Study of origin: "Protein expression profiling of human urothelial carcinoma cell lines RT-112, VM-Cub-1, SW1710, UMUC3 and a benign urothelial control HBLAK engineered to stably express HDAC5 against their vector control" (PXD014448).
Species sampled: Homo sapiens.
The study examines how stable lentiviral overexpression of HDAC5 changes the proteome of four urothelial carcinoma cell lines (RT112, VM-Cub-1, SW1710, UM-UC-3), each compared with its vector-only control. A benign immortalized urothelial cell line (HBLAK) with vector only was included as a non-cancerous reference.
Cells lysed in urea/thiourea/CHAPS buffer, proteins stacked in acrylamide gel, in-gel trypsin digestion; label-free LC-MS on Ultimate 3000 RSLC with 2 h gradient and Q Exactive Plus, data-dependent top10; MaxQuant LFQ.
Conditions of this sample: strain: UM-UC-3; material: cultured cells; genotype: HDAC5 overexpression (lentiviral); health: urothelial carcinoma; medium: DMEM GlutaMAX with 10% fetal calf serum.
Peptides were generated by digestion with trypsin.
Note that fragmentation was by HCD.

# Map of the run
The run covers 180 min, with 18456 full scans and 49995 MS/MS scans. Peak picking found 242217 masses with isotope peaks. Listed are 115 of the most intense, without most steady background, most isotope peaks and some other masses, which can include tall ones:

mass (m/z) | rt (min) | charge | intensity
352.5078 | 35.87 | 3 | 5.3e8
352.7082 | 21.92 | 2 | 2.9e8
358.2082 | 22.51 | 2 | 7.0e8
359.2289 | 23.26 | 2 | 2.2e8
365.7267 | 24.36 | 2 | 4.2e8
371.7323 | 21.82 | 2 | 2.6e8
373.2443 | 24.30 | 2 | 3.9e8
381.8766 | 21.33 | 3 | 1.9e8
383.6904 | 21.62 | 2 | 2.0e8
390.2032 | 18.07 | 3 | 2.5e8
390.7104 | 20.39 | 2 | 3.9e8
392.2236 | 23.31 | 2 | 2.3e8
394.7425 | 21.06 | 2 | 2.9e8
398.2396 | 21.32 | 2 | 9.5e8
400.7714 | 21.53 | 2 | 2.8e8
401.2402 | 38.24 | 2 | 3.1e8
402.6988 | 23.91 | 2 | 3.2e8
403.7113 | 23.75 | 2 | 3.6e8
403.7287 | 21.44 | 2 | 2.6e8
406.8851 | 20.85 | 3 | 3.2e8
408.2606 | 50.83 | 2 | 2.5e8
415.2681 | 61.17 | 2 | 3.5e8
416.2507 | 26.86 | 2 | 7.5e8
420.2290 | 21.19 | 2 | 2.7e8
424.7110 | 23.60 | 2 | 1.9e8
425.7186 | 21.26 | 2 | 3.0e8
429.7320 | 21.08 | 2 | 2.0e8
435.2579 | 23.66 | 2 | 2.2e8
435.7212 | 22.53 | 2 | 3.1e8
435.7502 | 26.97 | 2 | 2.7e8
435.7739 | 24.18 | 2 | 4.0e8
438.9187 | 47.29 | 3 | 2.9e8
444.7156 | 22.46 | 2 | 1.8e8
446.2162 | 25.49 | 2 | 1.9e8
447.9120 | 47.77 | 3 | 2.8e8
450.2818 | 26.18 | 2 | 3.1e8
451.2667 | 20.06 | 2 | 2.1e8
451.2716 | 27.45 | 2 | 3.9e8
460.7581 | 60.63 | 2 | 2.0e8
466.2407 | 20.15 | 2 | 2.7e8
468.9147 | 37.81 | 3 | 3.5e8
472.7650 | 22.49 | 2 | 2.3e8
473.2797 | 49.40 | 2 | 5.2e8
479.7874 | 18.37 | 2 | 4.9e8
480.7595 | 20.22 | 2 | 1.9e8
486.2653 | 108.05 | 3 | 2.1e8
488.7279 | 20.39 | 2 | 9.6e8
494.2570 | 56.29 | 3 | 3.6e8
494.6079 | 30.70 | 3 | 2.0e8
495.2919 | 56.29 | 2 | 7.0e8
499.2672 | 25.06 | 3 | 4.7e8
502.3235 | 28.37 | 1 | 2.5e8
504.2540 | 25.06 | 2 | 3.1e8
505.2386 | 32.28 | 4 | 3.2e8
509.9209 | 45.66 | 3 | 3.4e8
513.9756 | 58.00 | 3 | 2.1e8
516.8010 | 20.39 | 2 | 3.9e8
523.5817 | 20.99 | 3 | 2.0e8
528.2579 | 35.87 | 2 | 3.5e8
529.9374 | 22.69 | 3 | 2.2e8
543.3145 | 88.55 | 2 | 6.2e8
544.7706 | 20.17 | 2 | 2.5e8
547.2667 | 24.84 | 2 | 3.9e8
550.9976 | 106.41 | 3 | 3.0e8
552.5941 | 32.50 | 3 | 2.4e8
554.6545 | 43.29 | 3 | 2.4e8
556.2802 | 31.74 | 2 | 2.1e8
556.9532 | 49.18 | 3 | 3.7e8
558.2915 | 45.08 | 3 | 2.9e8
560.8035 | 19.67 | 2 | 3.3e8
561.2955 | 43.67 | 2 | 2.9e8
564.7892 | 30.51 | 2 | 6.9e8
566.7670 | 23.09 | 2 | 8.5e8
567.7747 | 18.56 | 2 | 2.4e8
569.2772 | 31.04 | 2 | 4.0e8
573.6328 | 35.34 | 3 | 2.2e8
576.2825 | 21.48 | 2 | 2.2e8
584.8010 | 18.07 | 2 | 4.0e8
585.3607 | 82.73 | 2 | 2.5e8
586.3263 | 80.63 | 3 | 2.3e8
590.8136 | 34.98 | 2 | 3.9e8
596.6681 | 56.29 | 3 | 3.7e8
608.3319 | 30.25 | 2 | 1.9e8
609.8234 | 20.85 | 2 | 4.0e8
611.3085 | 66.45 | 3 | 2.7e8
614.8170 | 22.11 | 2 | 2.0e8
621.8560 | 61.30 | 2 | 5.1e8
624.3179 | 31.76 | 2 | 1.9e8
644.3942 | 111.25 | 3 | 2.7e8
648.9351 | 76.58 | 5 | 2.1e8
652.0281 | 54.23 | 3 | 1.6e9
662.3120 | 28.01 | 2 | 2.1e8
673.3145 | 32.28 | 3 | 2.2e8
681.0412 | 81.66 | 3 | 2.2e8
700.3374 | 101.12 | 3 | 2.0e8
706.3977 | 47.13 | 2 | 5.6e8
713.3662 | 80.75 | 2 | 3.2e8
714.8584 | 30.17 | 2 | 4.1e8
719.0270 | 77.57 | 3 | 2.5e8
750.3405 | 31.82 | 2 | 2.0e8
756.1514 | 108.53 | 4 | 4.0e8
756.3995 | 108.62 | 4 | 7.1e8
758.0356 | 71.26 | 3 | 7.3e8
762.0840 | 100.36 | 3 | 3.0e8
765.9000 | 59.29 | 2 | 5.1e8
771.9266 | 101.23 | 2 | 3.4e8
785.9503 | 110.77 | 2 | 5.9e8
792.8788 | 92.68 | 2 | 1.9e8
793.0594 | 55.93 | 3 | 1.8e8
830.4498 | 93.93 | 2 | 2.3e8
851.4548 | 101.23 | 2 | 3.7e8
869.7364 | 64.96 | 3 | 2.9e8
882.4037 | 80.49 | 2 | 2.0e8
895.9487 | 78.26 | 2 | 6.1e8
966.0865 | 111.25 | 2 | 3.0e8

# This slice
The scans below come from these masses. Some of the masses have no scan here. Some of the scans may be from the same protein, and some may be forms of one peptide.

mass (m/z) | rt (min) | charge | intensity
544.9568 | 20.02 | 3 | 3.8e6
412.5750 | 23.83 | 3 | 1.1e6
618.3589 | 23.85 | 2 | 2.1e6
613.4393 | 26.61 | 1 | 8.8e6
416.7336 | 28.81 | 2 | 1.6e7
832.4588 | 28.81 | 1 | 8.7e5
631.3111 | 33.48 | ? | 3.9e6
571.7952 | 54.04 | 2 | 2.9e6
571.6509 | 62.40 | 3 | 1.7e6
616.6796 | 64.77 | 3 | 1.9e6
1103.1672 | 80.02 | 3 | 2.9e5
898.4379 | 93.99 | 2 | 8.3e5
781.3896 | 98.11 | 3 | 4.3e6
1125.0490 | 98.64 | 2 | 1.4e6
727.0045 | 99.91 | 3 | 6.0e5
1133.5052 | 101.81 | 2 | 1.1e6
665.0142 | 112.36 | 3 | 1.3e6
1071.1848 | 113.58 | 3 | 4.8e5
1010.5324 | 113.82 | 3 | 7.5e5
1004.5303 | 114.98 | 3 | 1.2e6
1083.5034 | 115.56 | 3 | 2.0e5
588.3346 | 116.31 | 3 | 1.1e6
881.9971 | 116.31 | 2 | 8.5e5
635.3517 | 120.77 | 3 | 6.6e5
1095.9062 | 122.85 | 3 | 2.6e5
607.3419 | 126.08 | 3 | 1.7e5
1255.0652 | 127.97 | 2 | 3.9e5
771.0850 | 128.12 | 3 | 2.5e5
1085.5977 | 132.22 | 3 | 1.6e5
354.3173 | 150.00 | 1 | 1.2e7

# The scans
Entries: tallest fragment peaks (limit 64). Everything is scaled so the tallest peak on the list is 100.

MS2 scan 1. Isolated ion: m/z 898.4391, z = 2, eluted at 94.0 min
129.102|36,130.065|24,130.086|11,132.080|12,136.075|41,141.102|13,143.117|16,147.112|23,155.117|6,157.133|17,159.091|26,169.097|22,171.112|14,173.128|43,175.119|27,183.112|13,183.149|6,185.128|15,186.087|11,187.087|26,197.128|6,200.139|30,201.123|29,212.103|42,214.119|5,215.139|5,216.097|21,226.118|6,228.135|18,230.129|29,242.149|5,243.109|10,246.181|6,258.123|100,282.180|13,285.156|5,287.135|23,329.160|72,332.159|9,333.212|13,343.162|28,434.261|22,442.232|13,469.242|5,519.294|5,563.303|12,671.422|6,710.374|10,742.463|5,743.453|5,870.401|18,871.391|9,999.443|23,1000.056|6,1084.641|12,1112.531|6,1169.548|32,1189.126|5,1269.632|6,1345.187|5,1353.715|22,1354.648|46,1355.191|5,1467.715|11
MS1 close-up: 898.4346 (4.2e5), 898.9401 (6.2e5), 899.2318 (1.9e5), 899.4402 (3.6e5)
Peak labels: y1-H2O = 129.102, y1-NH3 = 130.086, y1 = 147.112, imm. W = 159.091, a2 = 230.129, int. ALG = 242.149, int. GQG = 243.109, y2 = 246.181, b2 = 258.123, b3 = 329.160, y3 = 333.212, y4 = 434.261, y5 = 563.303, y6 = 710.374, y7 = 870.401, y8 = 999.443, y9 = 1112.531, y10 = 1169.548, y13 = 1467.715
Plausible peptides:
#1 AWALGQGLEC(cam)FETSVK, 99%
From: Intraflagellar transport protein 27 homolog (IFT27, Q9BW83)

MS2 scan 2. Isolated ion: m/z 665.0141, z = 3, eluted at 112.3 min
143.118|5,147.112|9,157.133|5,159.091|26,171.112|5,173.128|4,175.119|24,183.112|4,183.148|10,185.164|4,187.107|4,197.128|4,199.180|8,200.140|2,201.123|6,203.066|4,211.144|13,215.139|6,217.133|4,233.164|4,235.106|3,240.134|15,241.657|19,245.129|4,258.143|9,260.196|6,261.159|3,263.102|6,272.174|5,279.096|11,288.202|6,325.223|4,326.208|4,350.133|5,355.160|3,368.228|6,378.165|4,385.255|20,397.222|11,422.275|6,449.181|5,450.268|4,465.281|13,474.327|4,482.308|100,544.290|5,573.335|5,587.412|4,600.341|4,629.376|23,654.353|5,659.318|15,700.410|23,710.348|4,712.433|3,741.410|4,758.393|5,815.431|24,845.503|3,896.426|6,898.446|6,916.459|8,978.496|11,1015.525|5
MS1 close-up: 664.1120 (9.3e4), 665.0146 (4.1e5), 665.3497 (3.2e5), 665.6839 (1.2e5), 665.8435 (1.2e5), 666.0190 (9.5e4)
Peak labels: imm. W = 159.091, y1 = 175.119, int. PL-CO = 183.148, int. PL = 211.144, int. FP-CO = 217.133, int. FD-CO = 235.106, b2-H2O = 240.134, y4++ = 241.657, int. FP = 245.129, b2 = 258.143, int. FD = 263.102, int. YD = 279.096, y2 = 288.202, int. YDA = 350.133, y3-NH3 = 368.228, int. DVY = 378.165, y3 = 385.255, int. PLW = 397.222, int. WFD = 449.181, b4-H2O = 450.268, y4-NH3 = 465.281, y4 = 482.308, int. PLWF = 544.290, y5 = 629.376, b5 = 654.353, int. PLWFD = 659.318, y6 = 700.410, y7 = 815.431, b7-H2O = 898.446, b7 = 916.459, y8 = 978.496, b8 = 1015.525
Plausible peptides:
#1 EKPLWFDVYDAFPPLR, 99%
From: Small ribosomal subunit protein mS23 (MRPS23, Q9Y3D9)

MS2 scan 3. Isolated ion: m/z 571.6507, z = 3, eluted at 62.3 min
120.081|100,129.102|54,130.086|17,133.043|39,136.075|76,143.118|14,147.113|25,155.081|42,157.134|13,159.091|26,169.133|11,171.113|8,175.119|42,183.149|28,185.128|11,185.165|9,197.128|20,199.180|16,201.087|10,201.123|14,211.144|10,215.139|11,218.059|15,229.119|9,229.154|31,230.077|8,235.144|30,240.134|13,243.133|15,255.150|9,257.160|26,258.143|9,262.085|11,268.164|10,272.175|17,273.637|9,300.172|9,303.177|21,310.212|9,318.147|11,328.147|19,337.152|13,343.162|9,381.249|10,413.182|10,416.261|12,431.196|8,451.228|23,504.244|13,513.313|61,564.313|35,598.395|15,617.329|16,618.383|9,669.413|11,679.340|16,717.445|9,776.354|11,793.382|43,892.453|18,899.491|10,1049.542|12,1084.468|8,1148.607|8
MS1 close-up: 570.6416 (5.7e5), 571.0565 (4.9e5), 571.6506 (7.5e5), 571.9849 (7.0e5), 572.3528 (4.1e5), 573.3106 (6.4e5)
Peak labels: imm. C(cam) = 133.043, y1 = 175.119, b2 = 218.059, y5++ = 257.160, y3 = 303.177, y4 = 416.261, y5 = 513.313, y9 = 899.491
Plausible peptides:
#1 GC(cam)LELIKETGVPIAGR, 90%
From: C-1-tetrahydrofolate synthase, cytoplasmic (MTHFD1, P11586)

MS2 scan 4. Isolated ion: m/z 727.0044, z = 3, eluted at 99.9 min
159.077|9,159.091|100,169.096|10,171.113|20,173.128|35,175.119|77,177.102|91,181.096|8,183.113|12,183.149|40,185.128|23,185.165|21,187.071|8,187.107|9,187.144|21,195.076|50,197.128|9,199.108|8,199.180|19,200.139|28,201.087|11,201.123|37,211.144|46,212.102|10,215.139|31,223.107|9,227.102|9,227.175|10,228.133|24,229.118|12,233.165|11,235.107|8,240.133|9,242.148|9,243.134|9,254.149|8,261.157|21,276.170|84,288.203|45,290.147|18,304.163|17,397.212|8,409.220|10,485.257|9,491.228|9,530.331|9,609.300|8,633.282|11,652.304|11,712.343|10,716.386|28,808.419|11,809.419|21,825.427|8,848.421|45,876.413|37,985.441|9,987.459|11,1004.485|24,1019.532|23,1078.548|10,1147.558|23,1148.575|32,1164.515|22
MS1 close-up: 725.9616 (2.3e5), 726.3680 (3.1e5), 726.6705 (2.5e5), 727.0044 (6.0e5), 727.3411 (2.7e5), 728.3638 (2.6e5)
Peak labels: imm. W = 159.091, y1 = 175.119, a2 = 200.139, b2 = 228.133, y2 = 288.203, int. ELEL = 485.257, y4 = 530.331, y6 = 716.386, y7 = 876.413, y8-NH3 = 987.459, y8 = 1004.485, y9 = 1164.515
Plausible peptides:
#1 QVDDLASVWC(cam)QC(cam)GELELR selected as M+1, 90%
From: Pre-mRNA-splicing factor SYF1 (XAB2, Q9HCS7)

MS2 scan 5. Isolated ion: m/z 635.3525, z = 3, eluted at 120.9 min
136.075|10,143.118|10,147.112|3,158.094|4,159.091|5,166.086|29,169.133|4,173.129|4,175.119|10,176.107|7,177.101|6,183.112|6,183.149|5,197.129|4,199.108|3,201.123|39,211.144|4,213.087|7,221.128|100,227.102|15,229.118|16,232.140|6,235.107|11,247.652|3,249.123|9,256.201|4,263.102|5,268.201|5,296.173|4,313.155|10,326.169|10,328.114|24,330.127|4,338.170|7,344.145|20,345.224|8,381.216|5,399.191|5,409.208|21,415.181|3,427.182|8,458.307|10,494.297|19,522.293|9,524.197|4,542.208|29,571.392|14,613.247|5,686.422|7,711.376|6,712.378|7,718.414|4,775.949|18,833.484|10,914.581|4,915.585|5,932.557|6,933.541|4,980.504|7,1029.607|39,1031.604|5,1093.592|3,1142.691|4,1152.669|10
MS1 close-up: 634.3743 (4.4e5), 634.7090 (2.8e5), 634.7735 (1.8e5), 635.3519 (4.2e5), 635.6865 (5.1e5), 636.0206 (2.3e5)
Peak labels: no ion series assigned
Plausible peptides: unidentified

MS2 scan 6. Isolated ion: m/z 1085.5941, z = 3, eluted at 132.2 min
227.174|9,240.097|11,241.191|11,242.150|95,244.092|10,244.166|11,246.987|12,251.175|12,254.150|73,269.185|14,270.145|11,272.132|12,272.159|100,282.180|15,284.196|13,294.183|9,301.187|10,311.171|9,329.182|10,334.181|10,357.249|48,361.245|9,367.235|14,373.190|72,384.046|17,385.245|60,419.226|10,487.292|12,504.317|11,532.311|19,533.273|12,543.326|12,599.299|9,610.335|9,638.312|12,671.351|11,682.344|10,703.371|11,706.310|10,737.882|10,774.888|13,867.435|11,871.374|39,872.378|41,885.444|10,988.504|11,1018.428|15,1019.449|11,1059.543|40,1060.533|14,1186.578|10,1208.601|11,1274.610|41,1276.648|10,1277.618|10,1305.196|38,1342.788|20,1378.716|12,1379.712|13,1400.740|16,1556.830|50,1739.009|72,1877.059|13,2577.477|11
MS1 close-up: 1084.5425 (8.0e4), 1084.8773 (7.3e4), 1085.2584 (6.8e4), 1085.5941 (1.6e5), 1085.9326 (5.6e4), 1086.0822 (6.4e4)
Peak labels: a3 = 244.166, b3-H2O = 254.150, int. TPA = 270.145, b3 = 272.159, int. PAL = 282.180, int. GLL = 284.196, int. LSQ-H2O = 311.171, int. LSQ = 329.182, a4 = 357.249, y3 = 361.245, b4-H2O = 367.235, int. LVC(cam) = 373.190, b4 = 385.245, y23++ = 1305.196, y12 = 1342.788, b12 = 1378.716, b12 M+1 = 1379.712, y16 = 1739.009
Plausible peptides:
#1 ITGLLFPTSDFWHPVVTPALVC(cam)LSQLLTK selected as M+1, 90%
From: Nucleolar protein 14 (NOP14, P78316)

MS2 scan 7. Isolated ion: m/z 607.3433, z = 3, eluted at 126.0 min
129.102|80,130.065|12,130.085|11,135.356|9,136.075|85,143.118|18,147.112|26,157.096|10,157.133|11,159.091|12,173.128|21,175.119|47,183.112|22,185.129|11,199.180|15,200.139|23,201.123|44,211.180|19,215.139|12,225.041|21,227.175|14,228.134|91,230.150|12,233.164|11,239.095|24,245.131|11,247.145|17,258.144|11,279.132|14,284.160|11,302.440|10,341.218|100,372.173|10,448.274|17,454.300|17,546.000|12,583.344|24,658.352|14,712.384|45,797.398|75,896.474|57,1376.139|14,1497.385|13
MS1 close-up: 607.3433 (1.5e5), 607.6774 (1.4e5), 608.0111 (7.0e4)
Peak labels: a1 = 129.102, y1-NH3 = 130.085, imm. Y = 136.075, y1 = 147.112, b1 = 157.096, int. AI-CO = 157.133, int. SL-CO = 173.128, int. SL-H2O = 183.112, int. AI = 185.129, int. II-CO = 199.180, a2 = 200.139, int. SL = 201.123, int. II = 227.175, b2 = 228.134, b3 = 341.218, int. IEE = 372.173, y4 = 448.274, b4 = 454.300, b5 = 583.344, b6 = 712.384, y7 = 797.398, y8 = 896.474
Plausible peptides:
#1 (cam)-VAIIEELVVGYETSLK, 90%
From: N-alpha-acetyltransferase 15, NatA auxiliary subunit (NAA15, Q9BXJ9)

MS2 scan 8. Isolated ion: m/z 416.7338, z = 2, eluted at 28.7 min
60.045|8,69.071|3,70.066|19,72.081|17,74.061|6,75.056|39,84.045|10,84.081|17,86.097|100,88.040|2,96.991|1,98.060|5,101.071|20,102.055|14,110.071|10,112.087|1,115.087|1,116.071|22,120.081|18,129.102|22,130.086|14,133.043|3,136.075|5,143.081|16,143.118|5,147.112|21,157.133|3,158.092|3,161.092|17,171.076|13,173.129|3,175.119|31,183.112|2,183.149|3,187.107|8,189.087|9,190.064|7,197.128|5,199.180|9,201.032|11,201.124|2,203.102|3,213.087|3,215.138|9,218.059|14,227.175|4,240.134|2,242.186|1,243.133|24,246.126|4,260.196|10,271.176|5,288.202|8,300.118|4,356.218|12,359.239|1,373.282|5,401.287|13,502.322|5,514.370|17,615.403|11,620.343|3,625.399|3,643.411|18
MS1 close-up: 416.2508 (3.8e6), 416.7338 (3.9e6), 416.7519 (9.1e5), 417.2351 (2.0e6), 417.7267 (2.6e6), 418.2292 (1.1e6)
Peak labels: imm. E-H2O = 84.045, imm. K-NH3 = 84.081, imm. L/I = 86.097, imm. E = 102.055, y1-H2O = 129.102, y1-NH3 = 130.086, imm. C(cam) = 133.043, y1 = 147.112, a2 = 190.064, b2 = 218.059, y2-H2O = 242.186, y2 = 260.196, int. LEL = 356.218, y3 = 373.282, y4 = 502.322, y5 = 615.403
Plausible peptides:
#1 GC(cam)LELIK, 99%
From: C-1-tetrahydrofolate synthase, cytoplasmic (MTHFD1, P11586)

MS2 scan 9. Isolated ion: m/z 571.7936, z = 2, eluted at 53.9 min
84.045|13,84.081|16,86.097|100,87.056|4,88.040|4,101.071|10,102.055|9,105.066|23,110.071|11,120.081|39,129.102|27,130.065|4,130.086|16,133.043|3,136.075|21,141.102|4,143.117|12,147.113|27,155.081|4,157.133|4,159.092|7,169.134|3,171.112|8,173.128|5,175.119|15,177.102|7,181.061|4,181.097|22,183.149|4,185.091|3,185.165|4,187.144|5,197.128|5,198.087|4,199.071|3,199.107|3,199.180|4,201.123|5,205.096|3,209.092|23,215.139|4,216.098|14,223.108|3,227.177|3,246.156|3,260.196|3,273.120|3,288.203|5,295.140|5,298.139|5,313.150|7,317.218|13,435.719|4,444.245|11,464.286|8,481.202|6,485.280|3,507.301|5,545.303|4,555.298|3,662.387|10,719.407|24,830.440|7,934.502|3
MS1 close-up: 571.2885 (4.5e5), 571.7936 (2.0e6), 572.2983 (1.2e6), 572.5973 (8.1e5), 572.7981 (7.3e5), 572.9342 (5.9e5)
Peak labels: a1 = 84.045, imm. K-NH3 = 84.081, imm. L/I = 86.097, imm. Q = 101.071, imm. F = 120.081, y1-H2O = 129.102, y1-NH3 = 130.086, int. GI-CO = 143.117, y1 = 147.113, int. GP = 155.081, int. GI = 171.112, int. FG-CO = 177.102, a2 = 181.097, int. PS = 185.091, int. SQ-H2O = 198.087, int. PT = 199.107, int. FG = 205.096, b2 = 209.092, int. SQ = 216.098, y2 = 260.196, int. SQG = 273.120, int. PSQ-H2O = 295.140, int. PSQ = 313.150, y3 = 317.218, y4 = 464.286, b5 = 481.202, y6 = 662.387, y7 = 719.407, y8-NH3 = 830.440, y9 = 934.502
Plausible peptides:
#1 (pyro)-QPSQGPTFGIK, 99%
From: C-1-tetrahydrofolate synthase, cytoplasmic (MTHFD1, P11586)

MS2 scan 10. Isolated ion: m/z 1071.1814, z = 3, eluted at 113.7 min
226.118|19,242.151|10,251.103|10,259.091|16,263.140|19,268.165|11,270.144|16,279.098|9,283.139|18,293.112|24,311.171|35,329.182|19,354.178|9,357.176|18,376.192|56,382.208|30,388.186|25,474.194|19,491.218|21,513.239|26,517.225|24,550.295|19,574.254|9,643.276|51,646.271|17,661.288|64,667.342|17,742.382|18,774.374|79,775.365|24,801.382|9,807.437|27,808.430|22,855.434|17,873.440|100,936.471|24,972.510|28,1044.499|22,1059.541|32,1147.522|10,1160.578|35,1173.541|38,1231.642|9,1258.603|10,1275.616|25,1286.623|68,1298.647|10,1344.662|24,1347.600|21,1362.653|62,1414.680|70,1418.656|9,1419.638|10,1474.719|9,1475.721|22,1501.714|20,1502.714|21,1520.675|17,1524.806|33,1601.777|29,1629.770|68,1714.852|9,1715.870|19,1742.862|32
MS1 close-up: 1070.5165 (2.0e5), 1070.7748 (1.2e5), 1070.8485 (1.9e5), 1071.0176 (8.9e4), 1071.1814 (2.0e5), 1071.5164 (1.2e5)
Peak labels: b3 = 268.165, y9 = 1258.603, y20++ = 1286.623, b13 = 1362.653, b14 = 1475.721
Plausible peptides:
#1 GLPGDVTNQEVHDLLSDYELK(cam)YC(cam)FVDK, 20%
#2 GLPGDVTNQEVHDLLSDYE(cam)LKYC(cam)FVDK, 5%
Positional isomers that this scan does not fully resolve.
From: Isoform 2 of Ribonucleoprotein PTB-binding 1 (RAVER1, Q8IY67-2) (or a close relative), if the peptide is right

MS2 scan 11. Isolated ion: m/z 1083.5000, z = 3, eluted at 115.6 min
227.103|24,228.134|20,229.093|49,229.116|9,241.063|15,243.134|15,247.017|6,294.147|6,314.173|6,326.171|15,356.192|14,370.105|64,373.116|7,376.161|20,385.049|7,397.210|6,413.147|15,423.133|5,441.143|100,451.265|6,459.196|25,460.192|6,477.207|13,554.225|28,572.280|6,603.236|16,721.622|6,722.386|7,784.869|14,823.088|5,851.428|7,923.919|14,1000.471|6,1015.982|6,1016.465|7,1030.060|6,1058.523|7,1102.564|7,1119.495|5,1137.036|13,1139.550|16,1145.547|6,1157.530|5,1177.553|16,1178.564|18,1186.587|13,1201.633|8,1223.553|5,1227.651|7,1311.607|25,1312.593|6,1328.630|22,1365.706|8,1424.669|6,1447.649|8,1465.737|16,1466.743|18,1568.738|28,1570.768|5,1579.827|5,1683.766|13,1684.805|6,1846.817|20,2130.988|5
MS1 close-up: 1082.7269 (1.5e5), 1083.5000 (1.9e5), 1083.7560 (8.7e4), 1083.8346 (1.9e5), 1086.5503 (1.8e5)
Peak labels: b2 = 228.134, int. LEA = 314.173, y5++ = 326.171, b3 = 356.192, y3 = 451.265, y6 = 722.386, y14++ = 784.869, y7 = 851.428, y16++ = 923.919, y18++ = 1015.982, y20++ = 1137.036, y9 = 1139.550, y21-H2O++ = 1177.553, y21++ = 1186.587, y11 = 1311.607, y12 = 1424.669, b26-NH3++ = 1447.649, y14 = 1568.738, y15 = 1683.766, y16 = 1846.817
Plausible peptides:
#1 NLQTC(cam)MEVLEALYDGSLGDC(cam)KEAAEIYR, 99%
From: N-alpha-acetyltransferase 15, NatA auxiliary subunit (NAA15, Q9BXJ9)

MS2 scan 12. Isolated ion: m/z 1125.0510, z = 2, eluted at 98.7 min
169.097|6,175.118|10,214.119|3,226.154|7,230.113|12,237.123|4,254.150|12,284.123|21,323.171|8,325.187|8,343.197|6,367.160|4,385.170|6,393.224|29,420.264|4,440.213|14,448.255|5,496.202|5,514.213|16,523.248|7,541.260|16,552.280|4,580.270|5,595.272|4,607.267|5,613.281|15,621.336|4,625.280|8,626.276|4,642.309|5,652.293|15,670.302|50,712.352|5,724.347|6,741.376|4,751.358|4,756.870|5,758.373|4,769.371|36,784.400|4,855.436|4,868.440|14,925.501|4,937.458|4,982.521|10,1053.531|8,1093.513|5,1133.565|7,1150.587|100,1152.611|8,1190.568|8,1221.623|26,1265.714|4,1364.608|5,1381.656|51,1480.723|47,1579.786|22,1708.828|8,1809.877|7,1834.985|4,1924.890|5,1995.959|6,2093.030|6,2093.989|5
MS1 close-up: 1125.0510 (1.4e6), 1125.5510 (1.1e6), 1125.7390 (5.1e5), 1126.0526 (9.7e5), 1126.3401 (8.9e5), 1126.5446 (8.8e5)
Peak labels: int. PA = 169.097, y1 = 175.118, a2 = 226.154, b2 = 254.150, int. PAD = 284.123, b3 = 325.187, int. PADT = 385.170, y3 = 393.224, b4 = 440.213, int. PADTE = 514.213, b5-H2O = 523.248, b5 = 541.260, int. PADTEV = 613.281, y5 = 621.336, a6 = 642.309, b6-H2O = 652.293, b6 = 670.302, a7 = 741.376, b7-H2O = 751.358, b7 = 769.371, y6 = 784.400, y7 = 855.436, b8 = 868.440, y9 = 1053.531, y10-NH3 = 1133.565, y10 = 1150.587, y11 = 1221.623, y12 = 1381.656, y13 = 1480.723, y14 = 1579.786, y15 = 1708.828, y16 = 1809.877, y17 = 1924.890, y18 = 1995.959
Plausible peptides:
#1 (cam)-VPADTEVVC(cam)APPTAYIDFAR, 75%
From: Triosephosphate isomerase (TPI1, P60174), if the peptide is right

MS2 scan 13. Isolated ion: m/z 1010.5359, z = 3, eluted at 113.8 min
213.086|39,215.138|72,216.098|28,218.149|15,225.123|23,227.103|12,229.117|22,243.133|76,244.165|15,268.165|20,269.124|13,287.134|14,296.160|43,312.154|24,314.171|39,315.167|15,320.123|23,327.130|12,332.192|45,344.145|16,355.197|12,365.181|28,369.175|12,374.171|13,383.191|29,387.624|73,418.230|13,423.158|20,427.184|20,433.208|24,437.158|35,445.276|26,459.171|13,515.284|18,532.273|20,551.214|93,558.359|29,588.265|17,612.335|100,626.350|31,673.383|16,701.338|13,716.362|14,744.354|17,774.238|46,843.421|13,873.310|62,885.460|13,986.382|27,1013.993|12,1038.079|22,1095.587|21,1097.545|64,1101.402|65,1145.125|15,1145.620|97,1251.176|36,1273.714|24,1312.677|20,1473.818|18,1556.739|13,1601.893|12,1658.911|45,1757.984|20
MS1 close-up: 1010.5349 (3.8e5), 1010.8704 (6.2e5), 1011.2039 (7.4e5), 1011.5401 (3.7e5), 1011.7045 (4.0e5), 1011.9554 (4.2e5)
Peak labels: a2 = 215.138, int. GAS = 216.098, y2 = 218.149, b2-H2O = 225.123, b2 = 243.133, int. ASQ-H2O = 269.124, int. ASQ = 287.134, b3-H2O = 296.160, int. PDV = 312.154, b3 = 314.171, y3-NH3 = 315.167, int. DGF = 320.123, y3 = 332.192, int. KPE = 355.197, int. PEF = 374.171, b4-H2O = 383.191, int. PDVD = 427.184, int. DGFL = 433.208, y4 = 445.276, y5 = 558.359, int. PEFVD = 588.265, y6 = 673.383, y20++ = 1038.079, y21++ = 1095.587, y22++ = 1145.125, y10 = 1145.620, y24++ = 1251.176, y11 = 1273.714, y13 = 1473.818, b16 = 1556.739, y15 = 1601.893, y16 = 1658.911, y17 = 1757.984
Plausible peptides:
#1 ELASQPDVDGFLVGGASLKPEFVDIINAK, 99%
From: Triosephosphate isomerase (TPI1, P60174)

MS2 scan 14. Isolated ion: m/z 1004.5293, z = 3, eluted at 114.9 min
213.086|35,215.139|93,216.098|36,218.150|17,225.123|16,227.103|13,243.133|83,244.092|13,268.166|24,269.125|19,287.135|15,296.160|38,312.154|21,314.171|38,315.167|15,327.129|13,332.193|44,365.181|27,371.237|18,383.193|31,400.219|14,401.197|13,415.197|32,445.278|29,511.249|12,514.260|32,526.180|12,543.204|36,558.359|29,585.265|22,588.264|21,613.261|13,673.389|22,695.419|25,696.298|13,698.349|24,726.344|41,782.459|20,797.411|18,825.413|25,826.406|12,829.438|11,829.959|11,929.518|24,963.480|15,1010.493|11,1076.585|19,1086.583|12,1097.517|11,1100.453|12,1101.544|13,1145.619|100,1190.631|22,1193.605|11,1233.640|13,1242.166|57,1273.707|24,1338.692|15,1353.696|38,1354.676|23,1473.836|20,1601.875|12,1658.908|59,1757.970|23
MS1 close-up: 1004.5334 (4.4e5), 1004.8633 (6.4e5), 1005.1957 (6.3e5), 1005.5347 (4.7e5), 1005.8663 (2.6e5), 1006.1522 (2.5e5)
Compared with scan 13, this peptide measures about 18.02 Da lighter. The peaks in common include scan 13's y5, y6, y10, y11, y13, y15, y16 and y17. Shifted by that mass, divided by the ion's charge: scan 13's y21++ to 1086.583, y24++ to 1242.166.
Peak labels: int. PD = 213.086, a2 = 215.139, int. SQ = 216.098, y2 = 218.150, b2-H2O = 225.123, int. PE = 227.103, b2 = 243.133, int. ASQ-H2O = 269.125, int. ASQ = 287.135, b3-H2O = 296.160, int. PDV = 312.154, b3 = 314.171, y3-NH3 = 315.167, y3 = 332.193, b4-H2O = 383.193, int. LASQ = 400.219, b4 = 401.197, int. D(-h2o)GFL = 415.197, y4 = 445.278, b5-H2O = 511.249, y5 = 558.359, int. PEFVD = 588.264, int. PDVD(-h2o)GF = 613.261, y6 = 673.389, y16++ = 829.959, y21++ = 1086.583, y10 = 1145.619, y24-NH3++ = 1233.640, y24++ = 1242.166, y11 = 1273.707, y13 = 1473.836, y15 = 1601.875, y16 = 1658.908, y17 = 1757.970
Plausible peptides:
#1 ELASQPDVD(-h2o)GFLVGGASLKPEFVDIINAK, 80%
#2 ELASQPD(-h2o)VDGFLVGGASLKPEFVDIINAK, 5%
Positional isomers that this scan does not fully resolve.
From: Triosephosphate isomerase (TPI1, P60174)

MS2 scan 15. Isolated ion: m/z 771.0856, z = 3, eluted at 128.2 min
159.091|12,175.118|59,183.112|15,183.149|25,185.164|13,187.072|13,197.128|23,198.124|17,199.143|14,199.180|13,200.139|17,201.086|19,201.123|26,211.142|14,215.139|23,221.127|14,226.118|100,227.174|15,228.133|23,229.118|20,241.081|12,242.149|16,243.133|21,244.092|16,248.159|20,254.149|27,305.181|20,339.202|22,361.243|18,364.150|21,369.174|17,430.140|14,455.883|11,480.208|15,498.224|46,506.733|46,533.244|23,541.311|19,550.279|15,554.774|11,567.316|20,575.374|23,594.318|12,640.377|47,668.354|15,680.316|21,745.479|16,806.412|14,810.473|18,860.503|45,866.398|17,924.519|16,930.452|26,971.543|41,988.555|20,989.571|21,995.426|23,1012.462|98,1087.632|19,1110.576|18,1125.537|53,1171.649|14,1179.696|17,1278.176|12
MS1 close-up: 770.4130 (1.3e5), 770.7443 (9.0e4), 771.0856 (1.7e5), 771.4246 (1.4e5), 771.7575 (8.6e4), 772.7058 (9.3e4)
Peak labels: imm. W = 159.091, b2 = 242.149, y2 = 248.159, y3 = 361.243, b7-NH3++ = 498.224, b7++ = 506.733, b4-NH3 = 533.244, y5 = 575.374, b5-NH3 = 680.316, y7 = 745.479, y8 = 860.503, b6-NH3 = 866.398, y9-NH3 = 971.543, y9 = 988.555, b7-NH3 = 995.426, b7 = 1012.462, y10 = 1087.632, b8 = 1125.537
Plausible peptides:
#1 QLNH(cam)FWEIVVQDGITLITK, 55%
#2 (cam)-QLNHFWEIVVQDGITLITK, 20%
Positional isomers that this scan does not fully resolve.
From: X-ray repair cross-complementing protein 5 (XRCC5, P13010), if the peptide is right

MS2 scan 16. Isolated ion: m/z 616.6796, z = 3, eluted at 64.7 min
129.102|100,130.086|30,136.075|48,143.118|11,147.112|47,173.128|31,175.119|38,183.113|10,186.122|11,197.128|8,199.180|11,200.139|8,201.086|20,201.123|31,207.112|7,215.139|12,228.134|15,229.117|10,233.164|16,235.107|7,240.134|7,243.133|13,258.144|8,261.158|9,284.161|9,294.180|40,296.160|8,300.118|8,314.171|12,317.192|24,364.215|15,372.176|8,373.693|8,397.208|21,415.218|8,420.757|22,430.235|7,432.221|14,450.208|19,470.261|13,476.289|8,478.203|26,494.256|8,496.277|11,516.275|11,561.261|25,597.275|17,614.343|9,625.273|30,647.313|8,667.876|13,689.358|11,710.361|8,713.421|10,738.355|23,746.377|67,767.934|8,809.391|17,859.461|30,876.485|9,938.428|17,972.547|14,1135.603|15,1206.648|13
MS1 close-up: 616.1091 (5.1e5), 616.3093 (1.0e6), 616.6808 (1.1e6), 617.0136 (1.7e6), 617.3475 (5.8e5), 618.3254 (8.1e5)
Peak labels: imm. Y = 136.075, y1 = 175.119, b2 = 201.086, b3-H2O = 296.160, b3 = 314.171, y3 = 317.192, y7++ = 373.693, b4-H2O = 397.208, b4 = 415.218, y8++ = 430.235, y4 = 432.221, int. KAYL = 476.289, b5-H2O = 496.277, y5 = 561.261, y12++ = 667.876, y6 = 689.358, b7 = 713.421, y7 = 746.377, y14++ = 767.934, y8 = 859.461, b8 = 876.485, y9 = 972.547, y10 = 1135.603, y11 = 1206.648
Plausible peptides:
#1 (ac)-ASLTVKAYLLGKEDAAR, 99%
From: Sequestosome-1 (SQSTM1, Q13501)

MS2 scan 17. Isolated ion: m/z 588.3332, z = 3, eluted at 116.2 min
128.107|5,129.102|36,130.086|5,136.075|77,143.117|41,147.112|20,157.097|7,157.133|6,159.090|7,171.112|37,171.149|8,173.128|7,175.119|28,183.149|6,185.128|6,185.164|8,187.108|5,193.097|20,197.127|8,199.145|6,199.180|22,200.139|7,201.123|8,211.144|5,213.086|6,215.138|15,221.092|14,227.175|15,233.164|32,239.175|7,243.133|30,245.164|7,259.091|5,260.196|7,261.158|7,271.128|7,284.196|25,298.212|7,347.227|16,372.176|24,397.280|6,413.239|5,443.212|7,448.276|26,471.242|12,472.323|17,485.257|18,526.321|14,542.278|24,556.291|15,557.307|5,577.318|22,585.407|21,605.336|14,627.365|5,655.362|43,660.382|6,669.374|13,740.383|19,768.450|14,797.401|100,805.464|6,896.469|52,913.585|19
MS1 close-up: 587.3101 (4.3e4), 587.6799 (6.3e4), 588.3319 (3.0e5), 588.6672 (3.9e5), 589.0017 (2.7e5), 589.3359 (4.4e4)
Against scan 7, this peptide measures about 57.03 Da lighter. Recurring here: scan 7's y1, y4, y7 and y8. Moved by the same mass: that scan's b3 to 284.196, b4 to 397.280, b5 to 526.321, b6 to 655.362.
Peak labels: y1-H2O = 129.102, y1-NH3 = 130.086, imm. Y = 136.075, a2 = 143.117, y1 = 147.112, int. VG = 157.097, int. AI-CO = 157.133, b2 = 171.112, int. VV-CO = 171.149, int. SL-CO = 173.128, int. AI = 185.128, int. GY-CO = 193.097, int. VV = 199.145, int. II-CO = 199.180, int. SL = 201.123, int. IE-CO = 215.138, int. GY = 221.092, int. II = 227.175, int. IE = 243.133, int. EE = 259.091, y2 = 260.196, b3 = 284.196, int. AII = 298.212, y3 = 347.227, int. IEE = 372.176, b4 = 397.280, y4 = 448.276, int. EELV = 471.242, int. IIEE = 485.257, b5 = 526.321, y5 = 577.318, a6 = 627.365, b6 = 655.362, y6 = 740.383, b7 = 768.450, y7 = 797.401, y8 = 896.469
Plausible peptides:
#1 VAIIEELVVGYETSLK, 99%
From: N-alpha-acetyltransferase 15, NatA auxiliary subunit (NAA15, Q9BXJ9)

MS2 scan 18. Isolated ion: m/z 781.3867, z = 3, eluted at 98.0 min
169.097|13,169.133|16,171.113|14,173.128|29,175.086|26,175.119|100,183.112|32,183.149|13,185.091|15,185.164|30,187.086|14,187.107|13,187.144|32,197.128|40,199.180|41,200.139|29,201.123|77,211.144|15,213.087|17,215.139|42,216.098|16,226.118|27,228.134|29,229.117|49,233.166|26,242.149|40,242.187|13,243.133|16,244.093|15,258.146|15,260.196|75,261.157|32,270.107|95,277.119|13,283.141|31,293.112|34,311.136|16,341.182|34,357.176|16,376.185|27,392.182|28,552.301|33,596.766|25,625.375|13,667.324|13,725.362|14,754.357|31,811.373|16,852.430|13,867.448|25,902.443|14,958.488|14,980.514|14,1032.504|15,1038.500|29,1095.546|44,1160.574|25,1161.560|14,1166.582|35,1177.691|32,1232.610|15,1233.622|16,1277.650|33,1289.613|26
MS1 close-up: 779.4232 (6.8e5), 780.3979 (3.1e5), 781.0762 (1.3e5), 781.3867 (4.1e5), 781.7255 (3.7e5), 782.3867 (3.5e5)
Peak labels: b2 = 171.113, y2-H2O = 242.187, y2 = 260.196, y4 = 552.301, y5 = 667.324, y6 = 754.357, y7 = 867.448, y15++ = 902.443, y8 = 980.514, y9 = 1095.546, y10 = 1232.610, y10 M+1 = 1233.622
Plausible peptides:
#1 GLPGDVTNQEVHDLLSDYELK, 99%
From: Isoform 2 of Ribonucleoprotein PTB-binding 1 (RAVER1, Q8IY67-2) (or a close relative)

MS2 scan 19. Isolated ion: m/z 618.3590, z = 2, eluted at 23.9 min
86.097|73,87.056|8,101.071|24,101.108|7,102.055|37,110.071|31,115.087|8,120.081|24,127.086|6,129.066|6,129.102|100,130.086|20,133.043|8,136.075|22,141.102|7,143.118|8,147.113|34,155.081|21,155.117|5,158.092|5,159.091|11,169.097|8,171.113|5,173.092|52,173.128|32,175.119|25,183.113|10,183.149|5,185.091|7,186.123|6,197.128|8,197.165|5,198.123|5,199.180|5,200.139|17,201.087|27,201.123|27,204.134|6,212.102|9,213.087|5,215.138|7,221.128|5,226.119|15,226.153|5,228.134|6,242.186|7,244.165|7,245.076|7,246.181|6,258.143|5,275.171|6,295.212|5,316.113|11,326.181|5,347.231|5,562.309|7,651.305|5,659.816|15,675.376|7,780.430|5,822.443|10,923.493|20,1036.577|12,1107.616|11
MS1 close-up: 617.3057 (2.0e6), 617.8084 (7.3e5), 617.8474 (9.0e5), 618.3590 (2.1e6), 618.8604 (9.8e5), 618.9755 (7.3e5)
Peak labels: imm. L/I = 86.097, imm. Q = 101.071, a1 = 101.108, imm. F = 120.081, y1-NH3 = 158.092, y1 = 175.119, b2-NH3 = 183.113, b2 = 200.139, b3-H2O = 295.212, y6 = 675.376, y7 = 822.443, y8 = 923.493, y9 = 1036.577, y10 = 1107.616
Plausible peptides:
#1 KAITFLQSATR, 99%
From: Replication factor C subunit 4 (RFC4, P35249)

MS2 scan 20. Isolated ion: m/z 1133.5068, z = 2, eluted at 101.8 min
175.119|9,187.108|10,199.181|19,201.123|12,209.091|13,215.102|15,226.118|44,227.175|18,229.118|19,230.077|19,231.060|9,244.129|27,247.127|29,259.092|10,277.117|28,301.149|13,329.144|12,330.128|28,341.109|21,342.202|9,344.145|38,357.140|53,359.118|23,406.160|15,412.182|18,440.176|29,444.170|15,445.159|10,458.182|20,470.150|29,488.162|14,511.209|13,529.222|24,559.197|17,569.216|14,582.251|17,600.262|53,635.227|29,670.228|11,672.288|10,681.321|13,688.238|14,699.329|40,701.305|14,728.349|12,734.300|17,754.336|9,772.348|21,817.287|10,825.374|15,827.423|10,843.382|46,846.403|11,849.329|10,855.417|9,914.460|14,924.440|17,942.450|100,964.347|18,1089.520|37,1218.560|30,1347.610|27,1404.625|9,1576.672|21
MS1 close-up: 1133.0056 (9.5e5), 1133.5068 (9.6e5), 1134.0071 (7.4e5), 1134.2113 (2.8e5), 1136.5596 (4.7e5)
Peak labels: int. TAA-H2O = 226.118, int. GGD = 230.077, int. TAA = 244.129, a4 = 329.144, int. DVD = 330.128, int. DLL = 342.202, int. DDL = 344.145, b4 = 357.140, int. EGGD = 359.118, int. FEE = 406.160, b5-H2O = 440.176, int. DVDD = 445.159, b5 = 458.182, b6-H2O = 511.209, b6 = 529.222, b7-H2O = 582.251, b7 = 600.262, b8-H2O = 681.321, b8 = 699.329, b9 = 846.403
Plausible peptides:
#1 PSGDTAAVFEEGGDVDDLLDMI, 90%
From: X-ray repair cross-complementing protein 5 (XRCC5, P13010)

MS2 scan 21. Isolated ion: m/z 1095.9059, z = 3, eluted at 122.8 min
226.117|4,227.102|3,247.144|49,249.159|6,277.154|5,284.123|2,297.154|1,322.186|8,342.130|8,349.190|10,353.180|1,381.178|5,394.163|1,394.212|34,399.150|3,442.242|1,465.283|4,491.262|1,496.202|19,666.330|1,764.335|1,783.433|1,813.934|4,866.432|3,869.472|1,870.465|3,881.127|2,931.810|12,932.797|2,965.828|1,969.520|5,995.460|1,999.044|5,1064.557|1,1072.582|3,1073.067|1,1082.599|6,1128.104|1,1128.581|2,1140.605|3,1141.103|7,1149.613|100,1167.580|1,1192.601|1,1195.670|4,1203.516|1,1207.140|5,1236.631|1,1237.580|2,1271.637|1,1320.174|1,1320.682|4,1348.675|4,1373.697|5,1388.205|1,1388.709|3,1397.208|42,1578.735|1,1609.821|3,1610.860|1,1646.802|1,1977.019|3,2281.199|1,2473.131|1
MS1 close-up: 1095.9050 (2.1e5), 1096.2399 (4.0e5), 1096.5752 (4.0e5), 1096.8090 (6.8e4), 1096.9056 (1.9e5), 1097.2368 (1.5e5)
Peak labels: y3++ = 226.117, int. PE = 227.102, b2 = 247.144, int. GPE = 284.123, y2 = 322.186, int. PED = 342.130, int. PGPE = 381.178, b3 = 394.212, int. GPED = 399.150, int. PGPED = 496.202, y5 = 666.330, y14++ = 813.934, y7 = 866.432, y15++ = 870.465, y8 = 995.460, y18++ = 999.044, y19++ = 1072.582, y21-H2O++ = 1140.605, y21-NH3++ = 1141.103, y21++ = 1149.613, y22++ = 1207.140, y23++ = 1271.637, y24++ = 1320.174, y24++ M+1 = 1320.682, y25++ = 1348.675, y12 = 1373.697, y26-H2O++ = 1388.205, y26-NH3++ = 1388.709, y26++ = 1397.208, y14-NH3 = 1609.821, y21-NH3 = 2281.199
Plausible peptides:
#1 FVFVPGPEDPGFGSILPRPPLAESITNEFR, 99%
From: DNA polymerase epsilon subunit 2 (POLE2, P56282)

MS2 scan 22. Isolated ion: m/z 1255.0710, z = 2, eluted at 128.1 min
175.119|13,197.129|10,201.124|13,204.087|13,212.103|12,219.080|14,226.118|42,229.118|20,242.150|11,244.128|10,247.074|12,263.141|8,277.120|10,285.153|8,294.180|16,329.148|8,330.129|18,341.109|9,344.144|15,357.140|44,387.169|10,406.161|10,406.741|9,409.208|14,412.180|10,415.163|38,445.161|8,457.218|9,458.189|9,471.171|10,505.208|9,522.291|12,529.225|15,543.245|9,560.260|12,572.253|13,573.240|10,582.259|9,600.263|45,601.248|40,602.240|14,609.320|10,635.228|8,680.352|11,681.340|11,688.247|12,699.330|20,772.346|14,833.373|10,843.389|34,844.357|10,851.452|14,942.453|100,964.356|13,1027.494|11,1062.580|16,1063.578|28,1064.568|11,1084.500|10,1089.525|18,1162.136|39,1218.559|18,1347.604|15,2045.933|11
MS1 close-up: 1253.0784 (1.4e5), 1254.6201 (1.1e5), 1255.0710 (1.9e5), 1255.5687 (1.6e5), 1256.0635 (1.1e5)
Against scan 20, the neutral mass is about 243.13 Da heavier. Moved by the same mass: that scan's b4 to 600.263 (b6 here), b6 to 772.346 (b8 here), b7 to 843.389 (b9 here), b8 to 942.453 (b10 here), b9 to 1089.525 (b11 here).
Peak labels: b2-H2O = 226.118, int. AAV = 242.150, b2 = 244.128, y2 = 263.141, int. GGDV = 329.148, int. DVD = 330.129, int. DDL = 344.144, int. PSGD = 357.140, int. FEE = 406.161, int. PSGDT = 458.189, int. PSGDTA = 529.225, b6-H2O = 582.259, b6 = 600.263, b8 = 772.346, b9 = 843.389, b10 = 942.453, b11 = 1089.525, b12 = 1218.559, b13 = 1347.604
Plausible peptides:
#1 DKPSGDTAAVFEEGGDVDDLLDMI, 90%
From: X-ray repair cross-complementing protein 5 (XRCC5, P13010)

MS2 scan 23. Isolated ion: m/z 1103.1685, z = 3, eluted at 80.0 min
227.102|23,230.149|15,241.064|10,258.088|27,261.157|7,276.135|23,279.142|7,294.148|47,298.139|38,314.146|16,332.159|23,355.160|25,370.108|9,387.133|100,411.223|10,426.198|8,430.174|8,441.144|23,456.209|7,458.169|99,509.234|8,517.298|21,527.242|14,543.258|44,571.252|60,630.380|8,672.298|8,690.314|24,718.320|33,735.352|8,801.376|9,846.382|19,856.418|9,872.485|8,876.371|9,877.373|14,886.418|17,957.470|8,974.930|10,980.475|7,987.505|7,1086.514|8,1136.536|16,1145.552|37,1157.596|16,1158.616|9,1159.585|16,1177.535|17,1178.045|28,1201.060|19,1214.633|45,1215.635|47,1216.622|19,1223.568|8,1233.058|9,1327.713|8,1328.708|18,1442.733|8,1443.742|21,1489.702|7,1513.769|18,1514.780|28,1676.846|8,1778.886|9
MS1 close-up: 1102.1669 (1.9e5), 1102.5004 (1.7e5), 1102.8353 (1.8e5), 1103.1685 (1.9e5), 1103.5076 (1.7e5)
Peak labels: no ion series assigned
Plausible peptides: no peptide assigned

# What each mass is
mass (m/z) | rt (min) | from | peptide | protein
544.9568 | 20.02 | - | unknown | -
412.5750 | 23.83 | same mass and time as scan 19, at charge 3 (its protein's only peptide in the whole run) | KAITFLQSATR | RFC4 (rests on one peptide)
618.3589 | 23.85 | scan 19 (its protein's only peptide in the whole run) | KAITFLQSATR | RFC4 (rests on one peptide)
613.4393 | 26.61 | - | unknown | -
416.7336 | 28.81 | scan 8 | GC(cam)LELIK | MTHFD1
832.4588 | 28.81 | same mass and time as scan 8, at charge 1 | GC(cam)LELIK | MTHFD1
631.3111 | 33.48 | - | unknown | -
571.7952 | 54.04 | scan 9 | (pyro)-QPSQGPTFGIK | MTHFD1
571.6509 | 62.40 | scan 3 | GC(cam)LELIKETGVPIAGR | MTHFD1
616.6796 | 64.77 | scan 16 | (ac)-ASLTVKAYLLGKEDAAR | SQSTM1
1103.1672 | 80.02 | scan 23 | unknown | -
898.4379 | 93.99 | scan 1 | AWALGQGLEC(cam)FETSVK | IFT27
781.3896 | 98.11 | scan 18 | GLPGDVTNQEVHDLLSDYELK | RAVER1 (or a close relative)
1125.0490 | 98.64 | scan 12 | (cam)-VPADTEVVC(cam)APPTAYIDFAR (uncertain) | TPI1, if the peptide is right
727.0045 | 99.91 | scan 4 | QVDDLASVWC(cam)QC(cam)GELELR selected as M+1 | XAB2
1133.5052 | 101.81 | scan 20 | PSGDTAAVFEEGGDVDDLLDMI | XRCC5
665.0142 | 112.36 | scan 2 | EKPLWFDVYDAFPPLR | MRPS23
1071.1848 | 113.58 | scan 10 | GLPGDVTNQEVHDLLSDYELK(cam)YC(cam)FVDK (only a guess) | RAVER1 (or a close relative), if the peptide is right
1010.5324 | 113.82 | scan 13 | ELASQPDVDGFLVGGASLKPEFVDIINAK | TPI1
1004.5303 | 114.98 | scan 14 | ELASQPDVD(-h2o)GFLVGGASLKPEFVDIINAK (site uncertain) | TPI1
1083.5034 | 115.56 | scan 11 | NLQTC(cam)MEVLEALYDGSLGDC(cam)KEAAEIYR | NAA15
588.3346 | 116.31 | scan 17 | VAIIEELVVGYETSLK | NAA15
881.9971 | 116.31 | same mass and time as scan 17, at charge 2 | VAIIEELVVGYETSLK | NAA15
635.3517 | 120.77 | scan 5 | unknown | -
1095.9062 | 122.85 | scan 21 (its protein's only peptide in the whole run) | FVFVPGPEDPGFGSILPRPPLAESITNEFR | POLE2 (rests on one peptide)
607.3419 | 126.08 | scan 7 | (cam)-VAIIEELVVGYETSLK | NAA15
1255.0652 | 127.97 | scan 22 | DKPSGDTAAVFEEGGDVDDLLDMI | XRCC5
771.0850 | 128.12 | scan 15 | QLNH(cam)FWEIVVQDGITLITK (uncertain) | XRCC5, if the peptide is right
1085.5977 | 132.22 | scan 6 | ITGLLFPTSDFWHPVVTPALVC(cam)LSQLLTK selected as M+1 | NOP14
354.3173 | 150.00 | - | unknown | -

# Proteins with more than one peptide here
- Scans 3, 8 and 9: 3 peptides of C-1-tetrahydrofolate synthase, cytoplasmic (MTHFD1, P11586). These scans cover residues 151-166 and 411-421 of its 935 residues.
- Scans 7, 11 and 17: 2 peptides of N-alpha-acetyltransferase 15, NatA auxiliary subunit (NAA15, Q9BXJ9). These scans cover residues 339-354 and 798-825 of its 866 residues.
- Scans 20 and 22: 2 peptides of X-ray repair cross-complementing protein 5 (XRCC5, P13010). These scans cover residues 709-732 of its 732 residues. Scan 15 may belong here too.